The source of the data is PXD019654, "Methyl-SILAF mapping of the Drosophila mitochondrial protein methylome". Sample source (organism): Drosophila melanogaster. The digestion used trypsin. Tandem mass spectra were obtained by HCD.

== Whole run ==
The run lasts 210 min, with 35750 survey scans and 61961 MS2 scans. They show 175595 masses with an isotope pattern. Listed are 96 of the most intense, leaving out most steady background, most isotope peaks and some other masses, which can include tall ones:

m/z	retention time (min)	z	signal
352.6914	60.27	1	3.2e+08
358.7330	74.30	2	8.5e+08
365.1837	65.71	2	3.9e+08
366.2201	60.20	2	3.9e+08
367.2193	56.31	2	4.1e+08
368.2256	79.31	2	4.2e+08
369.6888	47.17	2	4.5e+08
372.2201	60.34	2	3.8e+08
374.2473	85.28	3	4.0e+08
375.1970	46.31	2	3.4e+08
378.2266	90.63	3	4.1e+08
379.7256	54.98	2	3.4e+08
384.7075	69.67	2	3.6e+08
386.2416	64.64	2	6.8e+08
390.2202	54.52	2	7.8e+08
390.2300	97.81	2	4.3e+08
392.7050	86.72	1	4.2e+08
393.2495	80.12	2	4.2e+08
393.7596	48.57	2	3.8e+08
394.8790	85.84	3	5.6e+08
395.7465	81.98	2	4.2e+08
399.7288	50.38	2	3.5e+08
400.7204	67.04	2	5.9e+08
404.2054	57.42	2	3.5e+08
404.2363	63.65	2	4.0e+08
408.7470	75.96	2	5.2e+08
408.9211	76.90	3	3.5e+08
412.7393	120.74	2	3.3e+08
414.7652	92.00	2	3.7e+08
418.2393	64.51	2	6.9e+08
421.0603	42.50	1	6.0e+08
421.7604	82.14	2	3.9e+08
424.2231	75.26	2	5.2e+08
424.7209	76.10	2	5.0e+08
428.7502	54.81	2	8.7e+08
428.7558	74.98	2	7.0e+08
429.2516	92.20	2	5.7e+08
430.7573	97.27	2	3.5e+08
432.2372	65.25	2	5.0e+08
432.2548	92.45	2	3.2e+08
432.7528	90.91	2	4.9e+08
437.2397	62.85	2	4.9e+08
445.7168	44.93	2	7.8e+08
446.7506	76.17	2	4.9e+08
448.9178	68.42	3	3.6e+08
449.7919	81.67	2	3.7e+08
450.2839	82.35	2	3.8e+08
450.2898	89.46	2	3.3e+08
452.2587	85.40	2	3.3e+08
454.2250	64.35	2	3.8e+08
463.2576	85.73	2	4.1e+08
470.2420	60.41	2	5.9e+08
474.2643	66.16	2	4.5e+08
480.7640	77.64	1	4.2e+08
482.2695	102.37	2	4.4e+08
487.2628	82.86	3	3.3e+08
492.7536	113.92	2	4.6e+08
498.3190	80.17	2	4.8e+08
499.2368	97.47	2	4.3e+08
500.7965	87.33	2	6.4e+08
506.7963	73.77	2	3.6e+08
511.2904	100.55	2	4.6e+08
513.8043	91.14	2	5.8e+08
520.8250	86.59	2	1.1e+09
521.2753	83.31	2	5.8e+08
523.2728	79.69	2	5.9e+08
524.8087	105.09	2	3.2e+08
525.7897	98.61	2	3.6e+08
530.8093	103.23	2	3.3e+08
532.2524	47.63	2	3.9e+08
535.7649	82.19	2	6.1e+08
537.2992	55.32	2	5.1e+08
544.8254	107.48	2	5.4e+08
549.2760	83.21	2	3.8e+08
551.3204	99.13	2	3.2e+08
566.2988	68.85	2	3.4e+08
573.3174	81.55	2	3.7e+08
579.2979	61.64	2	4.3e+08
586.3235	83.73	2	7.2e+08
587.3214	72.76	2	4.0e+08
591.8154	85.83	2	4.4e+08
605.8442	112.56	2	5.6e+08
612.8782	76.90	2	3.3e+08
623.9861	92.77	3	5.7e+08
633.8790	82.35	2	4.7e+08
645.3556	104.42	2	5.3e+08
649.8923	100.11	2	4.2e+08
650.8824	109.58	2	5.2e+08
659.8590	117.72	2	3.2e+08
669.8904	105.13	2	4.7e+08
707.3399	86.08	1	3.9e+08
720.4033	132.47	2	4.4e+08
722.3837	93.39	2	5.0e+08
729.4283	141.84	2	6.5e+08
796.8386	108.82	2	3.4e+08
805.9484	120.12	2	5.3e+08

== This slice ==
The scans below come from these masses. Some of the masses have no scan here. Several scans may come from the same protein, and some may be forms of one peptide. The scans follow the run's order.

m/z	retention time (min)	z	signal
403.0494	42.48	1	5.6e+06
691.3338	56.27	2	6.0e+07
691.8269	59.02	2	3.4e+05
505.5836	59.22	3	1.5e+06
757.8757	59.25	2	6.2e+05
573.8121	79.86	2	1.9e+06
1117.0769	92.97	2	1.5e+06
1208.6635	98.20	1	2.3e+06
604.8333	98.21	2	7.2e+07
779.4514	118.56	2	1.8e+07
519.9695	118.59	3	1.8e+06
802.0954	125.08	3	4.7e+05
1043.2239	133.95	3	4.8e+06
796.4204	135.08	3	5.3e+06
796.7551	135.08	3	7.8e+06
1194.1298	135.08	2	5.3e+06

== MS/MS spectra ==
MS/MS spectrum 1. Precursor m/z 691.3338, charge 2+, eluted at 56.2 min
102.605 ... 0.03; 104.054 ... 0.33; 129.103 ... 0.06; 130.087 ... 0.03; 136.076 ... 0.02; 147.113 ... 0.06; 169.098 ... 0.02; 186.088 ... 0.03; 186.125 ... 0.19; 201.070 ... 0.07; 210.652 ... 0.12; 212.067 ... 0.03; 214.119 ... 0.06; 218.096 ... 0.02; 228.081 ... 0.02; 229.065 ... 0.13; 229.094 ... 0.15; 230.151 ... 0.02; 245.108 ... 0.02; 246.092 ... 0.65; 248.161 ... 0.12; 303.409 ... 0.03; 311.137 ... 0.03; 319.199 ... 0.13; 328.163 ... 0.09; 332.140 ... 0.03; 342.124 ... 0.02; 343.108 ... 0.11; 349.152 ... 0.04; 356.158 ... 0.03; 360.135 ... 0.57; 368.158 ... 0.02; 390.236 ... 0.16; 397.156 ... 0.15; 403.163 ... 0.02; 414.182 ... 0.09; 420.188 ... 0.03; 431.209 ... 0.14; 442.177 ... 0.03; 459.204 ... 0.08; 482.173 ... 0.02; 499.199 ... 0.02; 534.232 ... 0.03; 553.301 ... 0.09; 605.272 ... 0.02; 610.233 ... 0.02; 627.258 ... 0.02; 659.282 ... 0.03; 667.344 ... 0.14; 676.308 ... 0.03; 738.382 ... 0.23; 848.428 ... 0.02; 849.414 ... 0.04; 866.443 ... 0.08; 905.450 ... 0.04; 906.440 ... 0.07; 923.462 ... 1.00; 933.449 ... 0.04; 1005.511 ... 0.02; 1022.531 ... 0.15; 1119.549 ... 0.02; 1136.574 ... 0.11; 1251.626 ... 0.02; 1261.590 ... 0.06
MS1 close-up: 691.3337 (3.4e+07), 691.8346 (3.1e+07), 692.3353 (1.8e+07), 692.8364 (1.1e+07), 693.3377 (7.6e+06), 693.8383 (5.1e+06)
Fragment assignments: {"y1+": 147.11, "y2+": 248.16, "y3+": 319.20, "y4+": 390.24, "y5+": 553.30, "y6+": 667.34, "y7+": 738.38, "y8+": 866.44, "y9+": 923.46, "y10+": 1022.53, "y11+": 1136.57, "b2+": 246.09, "b3+": 360.14, "b4+": 459.20, "y1-H2O+": 129.10, "y1-NH3+": 130.09, "y2-H2O+": 230.15, "y8-H2O+": 848.43, "y8-NH3+": 849.41, "y9-H2O+": 905.45, "y9-NH3+": 906.44, "y10-NH3+": 1005.51, "y11-NH3+": 1119.55, "b2-H2O+": 228.08, "b2-NH3+": 229.07, "b3-H2O+": 342.12, "b3-NH3+": 343.11, "b4-NH3+": 442.18, "b5-NH3+": 499.20, "b6-NH3+": 627.26, "a2+": 218.10, "a3+": 332.14, "a4+": 431.21, "int. GQ": 186.09, "int. NV-CO": 186.13, "int. NV": 214.12, "int. NN": 229.09, "int. NNV": 328.16, "int. ANY": 349.15, "int. ANYA": 420.19, "Imm-M": 104.05, "Imm-Y": 136.08}
Possible identities:
#1 MNNVGQANYAATK, 0.99
Protein: CG3603-PA (CG3603, B4F631)

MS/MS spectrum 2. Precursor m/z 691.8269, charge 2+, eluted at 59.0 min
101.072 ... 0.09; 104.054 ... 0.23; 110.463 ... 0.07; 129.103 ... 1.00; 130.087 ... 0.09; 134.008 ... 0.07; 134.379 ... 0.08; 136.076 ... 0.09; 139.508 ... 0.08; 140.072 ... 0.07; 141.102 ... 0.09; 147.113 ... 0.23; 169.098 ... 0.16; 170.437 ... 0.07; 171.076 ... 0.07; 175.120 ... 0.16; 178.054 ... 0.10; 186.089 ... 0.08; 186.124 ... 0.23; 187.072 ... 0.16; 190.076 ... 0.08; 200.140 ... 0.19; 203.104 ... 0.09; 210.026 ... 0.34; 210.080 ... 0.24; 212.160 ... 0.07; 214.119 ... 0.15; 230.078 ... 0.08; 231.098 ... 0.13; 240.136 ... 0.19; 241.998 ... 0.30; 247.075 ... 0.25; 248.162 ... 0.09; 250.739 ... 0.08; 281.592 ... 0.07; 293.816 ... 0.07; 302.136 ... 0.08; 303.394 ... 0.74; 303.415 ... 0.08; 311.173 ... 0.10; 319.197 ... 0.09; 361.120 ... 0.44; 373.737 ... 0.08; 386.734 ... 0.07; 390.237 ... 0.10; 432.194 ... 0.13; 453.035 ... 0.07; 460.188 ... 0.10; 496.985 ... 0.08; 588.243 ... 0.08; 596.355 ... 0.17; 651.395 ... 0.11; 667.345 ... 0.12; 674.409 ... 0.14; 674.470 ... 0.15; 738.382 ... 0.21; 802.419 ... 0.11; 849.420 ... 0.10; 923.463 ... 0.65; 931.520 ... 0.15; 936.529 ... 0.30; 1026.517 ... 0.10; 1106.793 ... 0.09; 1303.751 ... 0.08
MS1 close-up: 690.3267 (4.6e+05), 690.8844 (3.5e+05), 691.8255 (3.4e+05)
Compared with scan 1, the neutral mass is about 0.99 Da heavier. Shared peaks include that scan's y1+, y2+, y3+, y4+, y6+, y7+ and y9+. Shifted by that mass: that scan's b2+ to 247.08, b3+ to 361.12, b4+ to 460.19.
Fragment assignments: {"y1+": 147.11, "y2+": 248.16, "y3+": 319.20, "y4+": 390.24, "y6+": 667.35, "y7+": 738.38, "y9+": 923.46, "b2+": 247.08, "b3+": 361.12, "b4+": 460.19, "y1-H2O+": 129.10, "y1-NH3+": 130.09, "y8-NH3+": 849.42, "a4+": 432.19, "Imm-Q": 101.07, "Imm-M": 104.05, "Imm-Y": 136.08}
Possible identities:
#1 MN[+0.9840]NVGQANYAATK, 0.98
Protein: CG3603-PA (CG3603, B4F631)

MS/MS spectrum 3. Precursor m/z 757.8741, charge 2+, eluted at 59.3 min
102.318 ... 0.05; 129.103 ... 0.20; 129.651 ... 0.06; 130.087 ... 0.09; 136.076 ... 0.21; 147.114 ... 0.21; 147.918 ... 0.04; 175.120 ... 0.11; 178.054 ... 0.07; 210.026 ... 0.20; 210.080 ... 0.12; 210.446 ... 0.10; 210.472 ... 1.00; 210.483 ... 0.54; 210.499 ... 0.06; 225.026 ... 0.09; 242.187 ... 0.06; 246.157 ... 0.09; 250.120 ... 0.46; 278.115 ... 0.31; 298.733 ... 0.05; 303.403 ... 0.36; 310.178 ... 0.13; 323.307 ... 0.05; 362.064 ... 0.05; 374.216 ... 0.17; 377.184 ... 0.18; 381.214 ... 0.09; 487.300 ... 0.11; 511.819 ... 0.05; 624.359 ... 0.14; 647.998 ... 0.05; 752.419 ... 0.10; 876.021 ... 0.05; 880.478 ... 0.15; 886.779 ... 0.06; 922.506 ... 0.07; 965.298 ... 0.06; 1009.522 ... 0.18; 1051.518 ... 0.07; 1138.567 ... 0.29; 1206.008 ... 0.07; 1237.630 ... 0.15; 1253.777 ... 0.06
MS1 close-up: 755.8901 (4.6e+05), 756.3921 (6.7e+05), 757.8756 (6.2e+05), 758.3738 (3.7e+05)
Fragment assignments: {"y1+": 175.12, "y2+": 246.16, "y3+": 374.22, "y4+": 487.30, "y5+": 624.36, "y6+": 752.42, "y7+": 880.48, "y8+": 1009.52, "y9+": 1138.57, "y10+": 1237.63, "b2+": 278.12, "b3+": 377.18, "a2+": 250.12, "Imm-Y": 136.08}
Possible identities:
#1 NYVEEQQHLQAR, 0.99
Protein: Ubiquinol-cytochrome c reductase complex assembly factor 5 (sloth1, Q9W3T5)

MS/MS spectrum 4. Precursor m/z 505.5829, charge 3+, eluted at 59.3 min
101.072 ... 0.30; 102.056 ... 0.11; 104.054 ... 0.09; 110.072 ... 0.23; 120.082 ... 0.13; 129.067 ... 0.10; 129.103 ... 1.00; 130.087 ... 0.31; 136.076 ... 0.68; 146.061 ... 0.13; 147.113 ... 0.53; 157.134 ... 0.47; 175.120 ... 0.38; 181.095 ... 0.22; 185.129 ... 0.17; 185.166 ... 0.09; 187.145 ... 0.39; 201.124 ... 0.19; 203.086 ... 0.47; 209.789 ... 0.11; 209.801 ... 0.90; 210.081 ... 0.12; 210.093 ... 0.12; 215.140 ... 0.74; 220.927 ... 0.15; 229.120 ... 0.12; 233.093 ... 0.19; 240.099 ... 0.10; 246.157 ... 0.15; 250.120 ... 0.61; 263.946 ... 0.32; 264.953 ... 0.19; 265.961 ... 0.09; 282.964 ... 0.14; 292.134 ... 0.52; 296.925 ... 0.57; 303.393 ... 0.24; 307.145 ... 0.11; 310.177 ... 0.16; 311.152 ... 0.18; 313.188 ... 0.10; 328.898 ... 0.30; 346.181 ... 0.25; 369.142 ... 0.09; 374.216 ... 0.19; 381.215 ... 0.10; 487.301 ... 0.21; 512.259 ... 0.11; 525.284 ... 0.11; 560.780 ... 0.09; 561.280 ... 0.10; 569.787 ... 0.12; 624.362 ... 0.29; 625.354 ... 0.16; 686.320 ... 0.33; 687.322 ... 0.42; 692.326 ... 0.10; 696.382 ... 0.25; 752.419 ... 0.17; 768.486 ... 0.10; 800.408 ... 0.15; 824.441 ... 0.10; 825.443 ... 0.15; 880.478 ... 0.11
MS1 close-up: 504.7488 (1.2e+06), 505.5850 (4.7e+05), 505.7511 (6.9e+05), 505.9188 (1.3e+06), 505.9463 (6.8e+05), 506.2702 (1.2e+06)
The same neutral mass as scan 3, at another charge and at about the same time. Recurring here: scan 3's y1+, y2+, y3+, y4+, y5+, y6+ and y7+.
Fragment assignments: {"y1+": 175.12, "y2+": 246.16, "y3+": 374.22, "y4+": 487.30, "y5+": 624.36, "y6+": 752.42, "y7+": 880.48, "y9++": 569.79, "y9-H2O++": 560.78, "a2+": 250.12, "int. LQA": 313.19, "Imm-Q": 101.07, "Imm-E": 102.06, "Imm-H": 110.07, "Imm-Y": 136.08, "y9-H2O++ 13C": 561.28}
Possible identities:
#1 NYVEEQQHLQAR, 0.90
Protein: Ubiquinol-cytochrome c reductase complex assembly factor 5 (sloth1, Q9W3T5)

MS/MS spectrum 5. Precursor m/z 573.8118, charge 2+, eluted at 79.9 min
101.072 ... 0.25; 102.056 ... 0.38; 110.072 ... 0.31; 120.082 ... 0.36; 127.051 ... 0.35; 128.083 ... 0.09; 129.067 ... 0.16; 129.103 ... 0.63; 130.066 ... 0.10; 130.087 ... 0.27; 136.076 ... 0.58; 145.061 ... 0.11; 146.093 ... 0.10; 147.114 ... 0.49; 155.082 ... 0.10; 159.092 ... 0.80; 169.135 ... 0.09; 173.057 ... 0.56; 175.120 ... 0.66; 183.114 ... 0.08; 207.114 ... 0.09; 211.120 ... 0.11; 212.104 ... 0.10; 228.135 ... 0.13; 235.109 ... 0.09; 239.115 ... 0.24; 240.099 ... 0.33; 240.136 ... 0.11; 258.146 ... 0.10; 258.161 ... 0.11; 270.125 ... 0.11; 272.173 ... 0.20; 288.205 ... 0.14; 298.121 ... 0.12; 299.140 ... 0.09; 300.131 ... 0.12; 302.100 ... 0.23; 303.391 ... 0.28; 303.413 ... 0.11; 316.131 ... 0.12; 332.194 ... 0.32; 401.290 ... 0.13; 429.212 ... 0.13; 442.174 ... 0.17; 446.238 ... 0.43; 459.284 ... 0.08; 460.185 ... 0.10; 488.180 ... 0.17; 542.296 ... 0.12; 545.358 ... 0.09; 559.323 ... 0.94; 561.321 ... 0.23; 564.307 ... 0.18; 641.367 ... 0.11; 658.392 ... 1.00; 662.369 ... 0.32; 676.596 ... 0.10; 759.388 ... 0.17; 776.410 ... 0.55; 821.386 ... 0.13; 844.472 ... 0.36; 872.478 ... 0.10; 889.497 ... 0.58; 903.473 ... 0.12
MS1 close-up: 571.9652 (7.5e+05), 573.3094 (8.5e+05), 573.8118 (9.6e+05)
Fragment assignments: {"y1+": 175.12, "y2+": 288.21, "y3+": 401.29, "y4+": 561.32, "y5+": 662.37, "y6+": 776.41, "y7+": 889.50, "y6-NH3+": 759.39, "y7-NH3+": 872.48, "b2-H2O+": 239.12, "b2-NH3+": 240.10, "a1+": 101.07, "precursor-H2O++": 564.31}
Possible identities:
#1 QQLNTC[+57.0215]LIR picked at isotope +1, 0.99
Protein: Probable peptidyl-tRNA hydrolase 2 (CG1307, O97067)

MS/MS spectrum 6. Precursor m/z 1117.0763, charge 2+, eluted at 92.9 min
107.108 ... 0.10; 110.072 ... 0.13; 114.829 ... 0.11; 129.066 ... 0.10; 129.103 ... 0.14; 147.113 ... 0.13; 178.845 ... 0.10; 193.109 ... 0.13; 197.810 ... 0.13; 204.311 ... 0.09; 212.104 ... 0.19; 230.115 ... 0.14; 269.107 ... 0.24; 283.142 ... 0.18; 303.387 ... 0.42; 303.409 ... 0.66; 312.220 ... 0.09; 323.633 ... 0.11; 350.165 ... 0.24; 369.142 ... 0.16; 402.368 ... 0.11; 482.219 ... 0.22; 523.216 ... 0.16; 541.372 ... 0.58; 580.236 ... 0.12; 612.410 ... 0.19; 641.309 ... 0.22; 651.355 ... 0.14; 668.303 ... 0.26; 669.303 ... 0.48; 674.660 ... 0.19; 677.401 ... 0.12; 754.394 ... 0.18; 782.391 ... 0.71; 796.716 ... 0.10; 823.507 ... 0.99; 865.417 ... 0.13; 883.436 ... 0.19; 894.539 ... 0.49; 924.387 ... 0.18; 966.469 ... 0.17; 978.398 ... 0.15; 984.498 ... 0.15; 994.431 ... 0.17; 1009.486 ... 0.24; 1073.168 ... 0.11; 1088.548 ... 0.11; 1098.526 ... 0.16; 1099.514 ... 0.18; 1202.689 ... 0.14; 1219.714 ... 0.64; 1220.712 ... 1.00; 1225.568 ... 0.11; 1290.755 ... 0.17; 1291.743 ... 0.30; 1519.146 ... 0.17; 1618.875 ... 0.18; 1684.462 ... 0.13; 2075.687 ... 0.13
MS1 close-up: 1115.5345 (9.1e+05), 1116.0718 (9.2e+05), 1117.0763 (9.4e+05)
Fragment assignments: no assignments
Possible identities: unknown

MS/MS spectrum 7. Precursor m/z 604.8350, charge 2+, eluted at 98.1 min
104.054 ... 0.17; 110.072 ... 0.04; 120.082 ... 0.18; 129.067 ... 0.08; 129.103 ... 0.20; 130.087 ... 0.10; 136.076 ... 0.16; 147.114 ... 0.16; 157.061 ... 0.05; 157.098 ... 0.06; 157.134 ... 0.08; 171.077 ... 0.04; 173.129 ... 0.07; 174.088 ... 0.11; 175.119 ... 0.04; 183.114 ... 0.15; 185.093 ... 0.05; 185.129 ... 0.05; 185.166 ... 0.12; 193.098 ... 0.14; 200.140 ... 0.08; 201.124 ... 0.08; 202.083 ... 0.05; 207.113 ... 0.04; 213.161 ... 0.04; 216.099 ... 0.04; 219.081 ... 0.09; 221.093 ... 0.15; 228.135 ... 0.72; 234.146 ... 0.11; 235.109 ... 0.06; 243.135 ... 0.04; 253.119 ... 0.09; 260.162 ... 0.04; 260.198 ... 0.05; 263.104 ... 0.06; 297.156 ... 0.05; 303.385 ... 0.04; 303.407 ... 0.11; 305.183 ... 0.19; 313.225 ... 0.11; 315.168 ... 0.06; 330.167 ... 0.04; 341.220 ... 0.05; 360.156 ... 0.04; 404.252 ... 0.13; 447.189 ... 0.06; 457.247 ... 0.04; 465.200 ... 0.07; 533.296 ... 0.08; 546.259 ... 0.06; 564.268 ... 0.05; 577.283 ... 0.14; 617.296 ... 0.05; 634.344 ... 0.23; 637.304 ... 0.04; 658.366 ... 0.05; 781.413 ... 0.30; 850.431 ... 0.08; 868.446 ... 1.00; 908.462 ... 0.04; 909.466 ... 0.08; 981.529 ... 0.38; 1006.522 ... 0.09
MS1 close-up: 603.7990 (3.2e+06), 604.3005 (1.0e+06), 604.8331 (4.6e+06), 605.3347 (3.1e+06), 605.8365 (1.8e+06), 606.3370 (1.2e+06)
Fragment assignments: {"y1+": 147.11, "y2+": 234.15, "y3+": 305.18, "y4+": 404.25, "y5+": 533.30, "y6+": 634.34, "y7+": 781.41, "y8+": 868.45, "y9+": 981.53, "b2+": 129.07, "b3+": 228.14, "b4+": 341.22, "y1-H2O+": 129.10, "y1-NH3+": 130.09, "y8-H2O+": 850.43, "a3+": 200.14, "a4+": 313.23, "int. GV": 157.10, "int. IS-CO": 173.13, "int. IS-H2O": 183.11, "int. VI-CO": 185.17, "int. IS": 201.12, "int. SF-CO": 207.11, "int. VI": 213.16, "int. SF": 235.11, "int. TEV": 330.17, "int. SFTE": 465.20, "Imm-F": 120.08}
Possible identities:
#1 AGVISFTEVASK, 0.99
Protein: CG3603-PA (CG3603, B4F631)

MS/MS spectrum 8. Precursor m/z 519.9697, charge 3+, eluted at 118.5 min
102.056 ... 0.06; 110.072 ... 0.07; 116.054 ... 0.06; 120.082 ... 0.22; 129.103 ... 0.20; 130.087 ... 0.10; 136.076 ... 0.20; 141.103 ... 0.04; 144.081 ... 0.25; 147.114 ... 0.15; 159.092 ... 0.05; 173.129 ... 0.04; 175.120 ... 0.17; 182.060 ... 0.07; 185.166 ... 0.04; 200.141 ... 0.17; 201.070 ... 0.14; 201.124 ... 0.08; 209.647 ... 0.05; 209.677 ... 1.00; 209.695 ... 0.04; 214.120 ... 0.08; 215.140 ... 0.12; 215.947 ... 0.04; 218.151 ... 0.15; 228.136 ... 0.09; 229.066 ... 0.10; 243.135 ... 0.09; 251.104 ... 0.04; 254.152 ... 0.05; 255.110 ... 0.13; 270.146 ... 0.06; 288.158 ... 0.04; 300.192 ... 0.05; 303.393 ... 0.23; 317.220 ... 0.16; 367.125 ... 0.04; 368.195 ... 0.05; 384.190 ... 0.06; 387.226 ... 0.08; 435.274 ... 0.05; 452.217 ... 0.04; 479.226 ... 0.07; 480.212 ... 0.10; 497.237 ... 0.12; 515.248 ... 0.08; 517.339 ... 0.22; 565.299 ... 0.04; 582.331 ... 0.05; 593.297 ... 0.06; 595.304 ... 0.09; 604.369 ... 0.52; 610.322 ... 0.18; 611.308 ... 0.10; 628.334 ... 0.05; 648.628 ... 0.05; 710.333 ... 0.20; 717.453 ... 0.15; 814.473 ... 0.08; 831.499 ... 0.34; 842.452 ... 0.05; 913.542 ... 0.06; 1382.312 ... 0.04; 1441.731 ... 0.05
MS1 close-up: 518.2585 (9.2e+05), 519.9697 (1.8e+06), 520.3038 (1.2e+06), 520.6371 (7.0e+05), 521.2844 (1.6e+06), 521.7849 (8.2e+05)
Fragment assignments: {"y1+": 147.11, "y2+": 218.15, "y3+": 317.22, "y5+": 517.34, "y6+": 604.37, "y7+": 717.45, "y8+": 831.50, "b2+": 243.14, "b5+": 515.25, "b6+": 628.33, "y1-H2O+": 129.10, "y1-NH3+": 130.09, "y2-H2O+": 200.14, "y2-NH3+": 201.12, "y3-NH3+": 300.19, "y8-NH3+": 814.47, "y9-NH3+": 913.54, "b5-H2O+": 497.24, "b6-H2O+": 610.32, "b6-NH3+": 611.31, "a2+": 215.14, "int. LSS-H2O": 270.15, "int. LSS": 288.16, "int. SSIV": 387.23, "Imm-E": 102.06}
Possible identities:
#1 LENGTIVNLSSIVAK, 0.99
Protein: CG3603-PA (CG3603, B4F631)

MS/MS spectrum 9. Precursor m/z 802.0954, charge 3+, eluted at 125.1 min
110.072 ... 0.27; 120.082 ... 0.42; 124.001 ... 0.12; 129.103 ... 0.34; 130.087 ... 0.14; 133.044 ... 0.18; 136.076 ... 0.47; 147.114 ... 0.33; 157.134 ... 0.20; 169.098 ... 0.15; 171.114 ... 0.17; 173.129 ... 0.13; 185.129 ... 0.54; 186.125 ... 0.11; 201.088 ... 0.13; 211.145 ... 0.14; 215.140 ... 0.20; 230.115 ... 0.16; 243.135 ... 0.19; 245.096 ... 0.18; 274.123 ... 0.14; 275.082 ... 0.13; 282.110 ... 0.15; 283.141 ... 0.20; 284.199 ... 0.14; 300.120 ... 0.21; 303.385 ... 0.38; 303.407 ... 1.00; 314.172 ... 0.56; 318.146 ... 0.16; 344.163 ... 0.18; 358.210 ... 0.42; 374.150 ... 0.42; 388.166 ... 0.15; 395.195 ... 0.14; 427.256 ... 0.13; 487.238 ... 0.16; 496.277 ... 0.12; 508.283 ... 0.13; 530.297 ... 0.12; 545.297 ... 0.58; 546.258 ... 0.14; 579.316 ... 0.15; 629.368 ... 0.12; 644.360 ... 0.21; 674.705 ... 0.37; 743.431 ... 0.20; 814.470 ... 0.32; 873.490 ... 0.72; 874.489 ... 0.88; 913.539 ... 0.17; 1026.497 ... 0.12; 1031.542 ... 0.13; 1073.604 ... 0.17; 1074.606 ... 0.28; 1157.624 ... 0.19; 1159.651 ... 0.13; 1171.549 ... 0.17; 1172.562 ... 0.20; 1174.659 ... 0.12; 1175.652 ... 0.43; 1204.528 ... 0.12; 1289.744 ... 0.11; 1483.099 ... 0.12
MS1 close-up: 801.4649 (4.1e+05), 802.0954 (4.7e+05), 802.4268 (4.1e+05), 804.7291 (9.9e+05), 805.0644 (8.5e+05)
Fragment assignments: {"y1+": 147.11, "y5+": 545.30, "y6+": 644.36, "y7+": 743.43, "y8+": 814.47, "y9+": 913.54, "y11+": 1157.62, "y11++": 579.32, "b3+": 374.15, "b4+": 487.24, "y1-H2O+": 129.10, "y1-NH3+": 130.09, "y6-NH3++": 314.17, "a2+": 186.13, "int. PDS-H2O": 282.11, "int. PDS": 300.12, "int. PGY": 318.15, "int. PM[+15.9949]V": 344.16, "int. NC[+57.0215]I": 388.17, "int. PGYID": 546.26, "Imm-C(cam)": 133.04, "Imm-Y": 136.08}
Possible identities:
#1 VNC[+57.0215]ILPGYIDTPM[+15.9949]VAVVPDSVK picked at isotope +1, 0.90
Protein: CG3603-PA (CG3603, B4F631)

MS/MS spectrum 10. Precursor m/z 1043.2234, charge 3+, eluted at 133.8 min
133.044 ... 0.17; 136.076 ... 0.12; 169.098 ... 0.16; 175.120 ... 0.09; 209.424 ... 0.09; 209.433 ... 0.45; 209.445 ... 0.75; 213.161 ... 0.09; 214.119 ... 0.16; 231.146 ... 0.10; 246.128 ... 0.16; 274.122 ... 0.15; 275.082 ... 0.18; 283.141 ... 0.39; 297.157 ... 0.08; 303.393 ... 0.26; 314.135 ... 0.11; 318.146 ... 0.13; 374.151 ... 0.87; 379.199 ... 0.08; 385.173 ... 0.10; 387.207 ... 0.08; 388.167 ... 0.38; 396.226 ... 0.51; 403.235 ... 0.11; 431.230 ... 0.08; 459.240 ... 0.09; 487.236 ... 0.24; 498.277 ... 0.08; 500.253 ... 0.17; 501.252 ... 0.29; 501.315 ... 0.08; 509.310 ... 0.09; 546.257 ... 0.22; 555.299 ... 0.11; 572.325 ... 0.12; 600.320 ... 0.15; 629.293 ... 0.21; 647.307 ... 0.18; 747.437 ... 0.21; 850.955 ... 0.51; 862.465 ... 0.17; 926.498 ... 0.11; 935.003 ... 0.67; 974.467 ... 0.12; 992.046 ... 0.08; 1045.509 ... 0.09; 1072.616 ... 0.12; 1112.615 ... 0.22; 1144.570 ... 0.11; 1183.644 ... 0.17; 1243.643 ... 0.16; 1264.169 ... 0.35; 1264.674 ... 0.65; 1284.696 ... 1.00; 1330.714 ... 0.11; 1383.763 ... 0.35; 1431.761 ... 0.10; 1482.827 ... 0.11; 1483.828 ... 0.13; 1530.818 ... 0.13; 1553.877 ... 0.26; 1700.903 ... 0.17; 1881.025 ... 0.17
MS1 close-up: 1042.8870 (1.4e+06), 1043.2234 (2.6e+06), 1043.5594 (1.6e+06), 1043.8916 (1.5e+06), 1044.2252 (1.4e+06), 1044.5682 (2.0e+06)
Fragment assignments: {"y1+": 175.12, "y4+": 501.32, "y9+": 1072.62, "y11+": 1284.70, "y12+": 1383.76, "y13+": 1482.83, "y14+": 1553.88, "y17+": 1881.03, "y23++": 1264.17, "b2+": 214.12, "b3+": 374.15, "b4+": 487.24, "b5+": 600.32, "a4+": 459.24, "a5+": 572.33, "int. DTP": 314.14, "int. PGY": 318.15, "int. C[+57.0215]IL": 387.21, "int. NC[+57.0215]I": 388.17, "int. LPGY": 431.23, "int. PMVAV": 498.28, "int. NC[+57.0215]IL": 501.25, "int. PGYID": 546.26, "int. PGYIDT": 647.31, "Imm-C(cam)": 133.04, "Imm-Y": 136.08, "y23++ 13C": 1264.67, "y13+ 13C": 1483.83}
Possible identities:
#1 VNC[+57.0215]ILPGYIDTPMVAVVPDSVKQEVVQR picked at isotope +1, 0.90
Protein: CG3603-PA (CG3603, B4F631)

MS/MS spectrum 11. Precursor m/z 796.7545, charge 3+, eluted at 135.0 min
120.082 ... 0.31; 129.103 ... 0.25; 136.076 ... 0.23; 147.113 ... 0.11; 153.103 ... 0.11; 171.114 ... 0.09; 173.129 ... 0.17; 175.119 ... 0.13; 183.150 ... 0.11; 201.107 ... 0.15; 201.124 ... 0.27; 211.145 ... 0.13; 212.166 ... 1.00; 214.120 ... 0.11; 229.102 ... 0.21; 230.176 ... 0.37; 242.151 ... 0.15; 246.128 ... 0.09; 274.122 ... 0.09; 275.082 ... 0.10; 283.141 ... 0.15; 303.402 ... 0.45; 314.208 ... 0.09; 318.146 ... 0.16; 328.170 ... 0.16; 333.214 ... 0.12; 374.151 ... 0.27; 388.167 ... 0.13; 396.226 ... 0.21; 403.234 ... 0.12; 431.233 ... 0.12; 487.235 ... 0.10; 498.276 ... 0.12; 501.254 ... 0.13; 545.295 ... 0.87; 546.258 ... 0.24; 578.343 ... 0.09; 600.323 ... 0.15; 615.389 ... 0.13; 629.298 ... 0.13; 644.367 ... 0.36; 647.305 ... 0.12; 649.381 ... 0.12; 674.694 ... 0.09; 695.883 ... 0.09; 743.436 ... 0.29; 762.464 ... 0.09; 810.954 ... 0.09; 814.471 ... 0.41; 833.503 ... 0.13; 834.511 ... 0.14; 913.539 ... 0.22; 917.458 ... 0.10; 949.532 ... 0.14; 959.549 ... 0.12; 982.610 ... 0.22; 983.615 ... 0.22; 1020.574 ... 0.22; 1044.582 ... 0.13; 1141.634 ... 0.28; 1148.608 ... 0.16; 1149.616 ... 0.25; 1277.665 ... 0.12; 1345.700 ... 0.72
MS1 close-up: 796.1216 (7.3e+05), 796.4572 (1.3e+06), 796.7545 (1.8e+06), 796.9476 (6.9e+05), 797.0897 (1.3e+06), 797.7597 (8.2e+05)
Fragment assignments: {"y1+": 147.11, "y3+": 333.21, "y5+": 545.30, "y6+": 644.37, "y7+": 743.44, "y8+": 814.47, "y9+": 913.54, "y10+": 1044.58, "y11+": 1141.63, "b2+": 214.12, "b3+": 374.15, "b4+": 487.24, "b5+": 600.32, "b8+": 917.46, "y1-H2O+": 129.10, "int. PGY": 318.15, "int. PMV": 328.17, "int. NC[+57.0215]I": 388.17, "int. LPGY": 431.23, "int. PMVAV": 498.28, "int. NC[+57.0215]IL": 501.25, "int. PGYID": 546.26, "int. PGYIDT": 647.31, "Imm-Y": 136.08}
Possible identities:
#1 VNC[+57.0215]ILPGYIDTPMVAVVPDSVK picked at isotope +1, 0.99
Protein: CG3603-PA (CG3603, B4F631)

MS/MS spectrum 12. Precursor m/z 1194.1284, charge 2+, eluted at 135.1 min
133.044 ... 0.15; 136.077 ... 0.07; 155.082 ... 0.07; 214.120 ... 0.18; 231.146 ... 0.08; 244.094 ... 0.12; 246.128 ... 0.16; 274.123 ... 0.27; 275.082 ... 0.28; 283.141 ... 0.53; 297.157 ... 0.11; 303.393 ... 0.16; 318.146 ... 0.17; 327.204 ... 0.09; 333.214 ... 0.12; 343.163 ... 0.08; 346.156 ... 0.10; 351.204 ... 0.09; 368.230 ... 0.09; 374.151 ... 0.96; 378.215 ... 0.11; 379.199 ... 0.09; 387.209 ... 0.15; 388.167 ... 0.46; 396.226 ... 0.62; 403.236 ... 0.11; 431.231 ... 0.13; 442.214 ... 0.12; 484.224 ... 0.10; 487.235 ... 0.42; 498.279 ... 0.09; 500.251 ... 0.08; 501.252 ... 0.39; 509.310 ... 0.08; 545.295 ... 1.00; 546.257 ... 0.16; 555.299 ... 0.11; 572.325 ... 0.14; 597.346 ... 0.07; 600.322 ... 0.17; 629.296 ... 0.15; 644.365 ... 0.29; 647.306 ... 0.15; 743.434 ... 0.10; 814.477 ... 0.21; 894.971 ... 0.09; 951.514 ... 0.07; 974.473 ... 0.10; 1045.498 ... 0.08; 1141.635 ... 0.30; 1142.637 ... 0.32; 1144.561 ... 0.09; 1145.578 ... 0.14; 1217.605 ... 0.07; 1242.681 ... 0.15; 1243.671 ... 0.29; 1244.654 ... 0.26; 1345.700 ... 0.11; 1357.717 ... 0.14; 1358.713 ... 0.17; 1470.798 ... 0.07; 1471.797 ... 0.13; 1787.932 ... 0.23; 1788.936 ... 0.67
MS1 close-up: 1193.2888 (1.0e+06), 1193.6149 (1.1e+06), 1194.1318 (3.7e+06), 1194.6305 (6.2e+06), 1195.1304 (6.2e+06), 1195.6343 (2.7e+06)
Fragment assignments: {"y3+": 333.21, "y5+": 545.30, "y6+": 644.37, "y7+": 743.43, "y8+": 814.48, "y11+": 1141.64, "y12+": 1242.68, "y13+": 1357.72, "y14+": 1470.80, "y17+": 1787.93, "b2+": 214.12, "b3+": 374.15, "b4+": 487.24, "b5+": 600.32, "b10+": 1145.58, "a3+": 346.16, "a5+": 572.33, "int. PGY": 318.15, "int. C[+57.0215]IL": 387.21, "int. NC[+57.0215]I": 388.17, "int. LPGY": 431.23, "int. PMVAV": 498.28, "int. NC[+57.0215]IL": 501.25, "int. PGYID": 546.26, "int. PMVAVV": 597.35, "int. PGYIDT": 647.31, "Imm-C(cam)": 133.04, "Imm-Y": 136.08, "y11+ 13C": 1142.64, "y13+ 13C": 1358.71}
Possible identities:
#1 VNC[+57.0215]ILPGYIDTPMVAVVPDSVK, 0.99
Protein: CG3603-PA (CG3603, B4F631)

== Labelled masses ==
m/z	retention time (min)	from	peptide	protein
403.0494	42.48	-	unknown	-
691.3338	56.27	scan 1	MNNVGQANYAATK	CG3603-PA (B4F631)
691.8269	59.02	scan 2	MN[+0.9840]NVGQANYAATK	CG3603-PA (B4F631)
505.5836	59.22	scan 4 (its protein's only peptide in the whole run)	NYVEEQQHLQAR	sloth1 (rests on one peptide)
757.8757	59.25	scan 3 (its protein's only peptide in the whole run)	NYVEEQQHLQAR	sloth1 (rests on one peptide)
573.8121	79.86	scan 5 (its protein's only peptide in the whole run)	QQLNTC[+57.0215]LIR picked at isotope +1	CG1307 (rests on one peptide)
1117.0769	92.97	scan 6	unknown	-
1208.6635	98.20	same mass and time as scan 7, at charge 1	AGVISFTEVASK	CG3603-PA (B4F631)
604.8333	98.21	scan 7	AGVISFTEVASK	CG3603-PA (B4F631)
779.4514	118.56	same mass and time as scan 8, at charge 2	LENGTIVNLSSIVAK	CG3603-PA (B4F631)
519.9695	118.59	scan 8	LENGTIVNLSSIVAK	CG3603-PA (B4F631)
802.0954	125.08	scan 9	VNC[+57.0215]ILPGYIDTPM[+15.9949]VAVVPDSVK picked at isotope +1	CG3603-PA (B4F631)
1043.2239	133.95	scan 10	VNC[+57.0215]ILPGYIDTPMVAVVPDSVKQEVVQR picked at isotope +1	CG3603-PA (B4F631)
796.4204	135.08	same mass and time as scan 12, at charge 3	VNC[+57.0215]ILPGYIDTPMVAVVPDSVK	CG3603-PA (B4F631)
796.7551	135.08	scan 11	VNC[+57.0215]ILPGYIDTPMVAVVPDSVK picked at isotope +1	CG3603-PA (B4F631)
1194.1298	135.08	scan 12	VNC[+57.0215]ILPGYIDTPMVAVVPDSVK	CG3603-PA (B4F631)

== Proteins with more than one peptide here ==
- Scans 1, 2, 7, 8, 9, 10, 11 and 12: 5 peptides of CG3603-PA (CG3603, B4F631). These scans cover residues 135-174 and 183-210 of its 249 residues.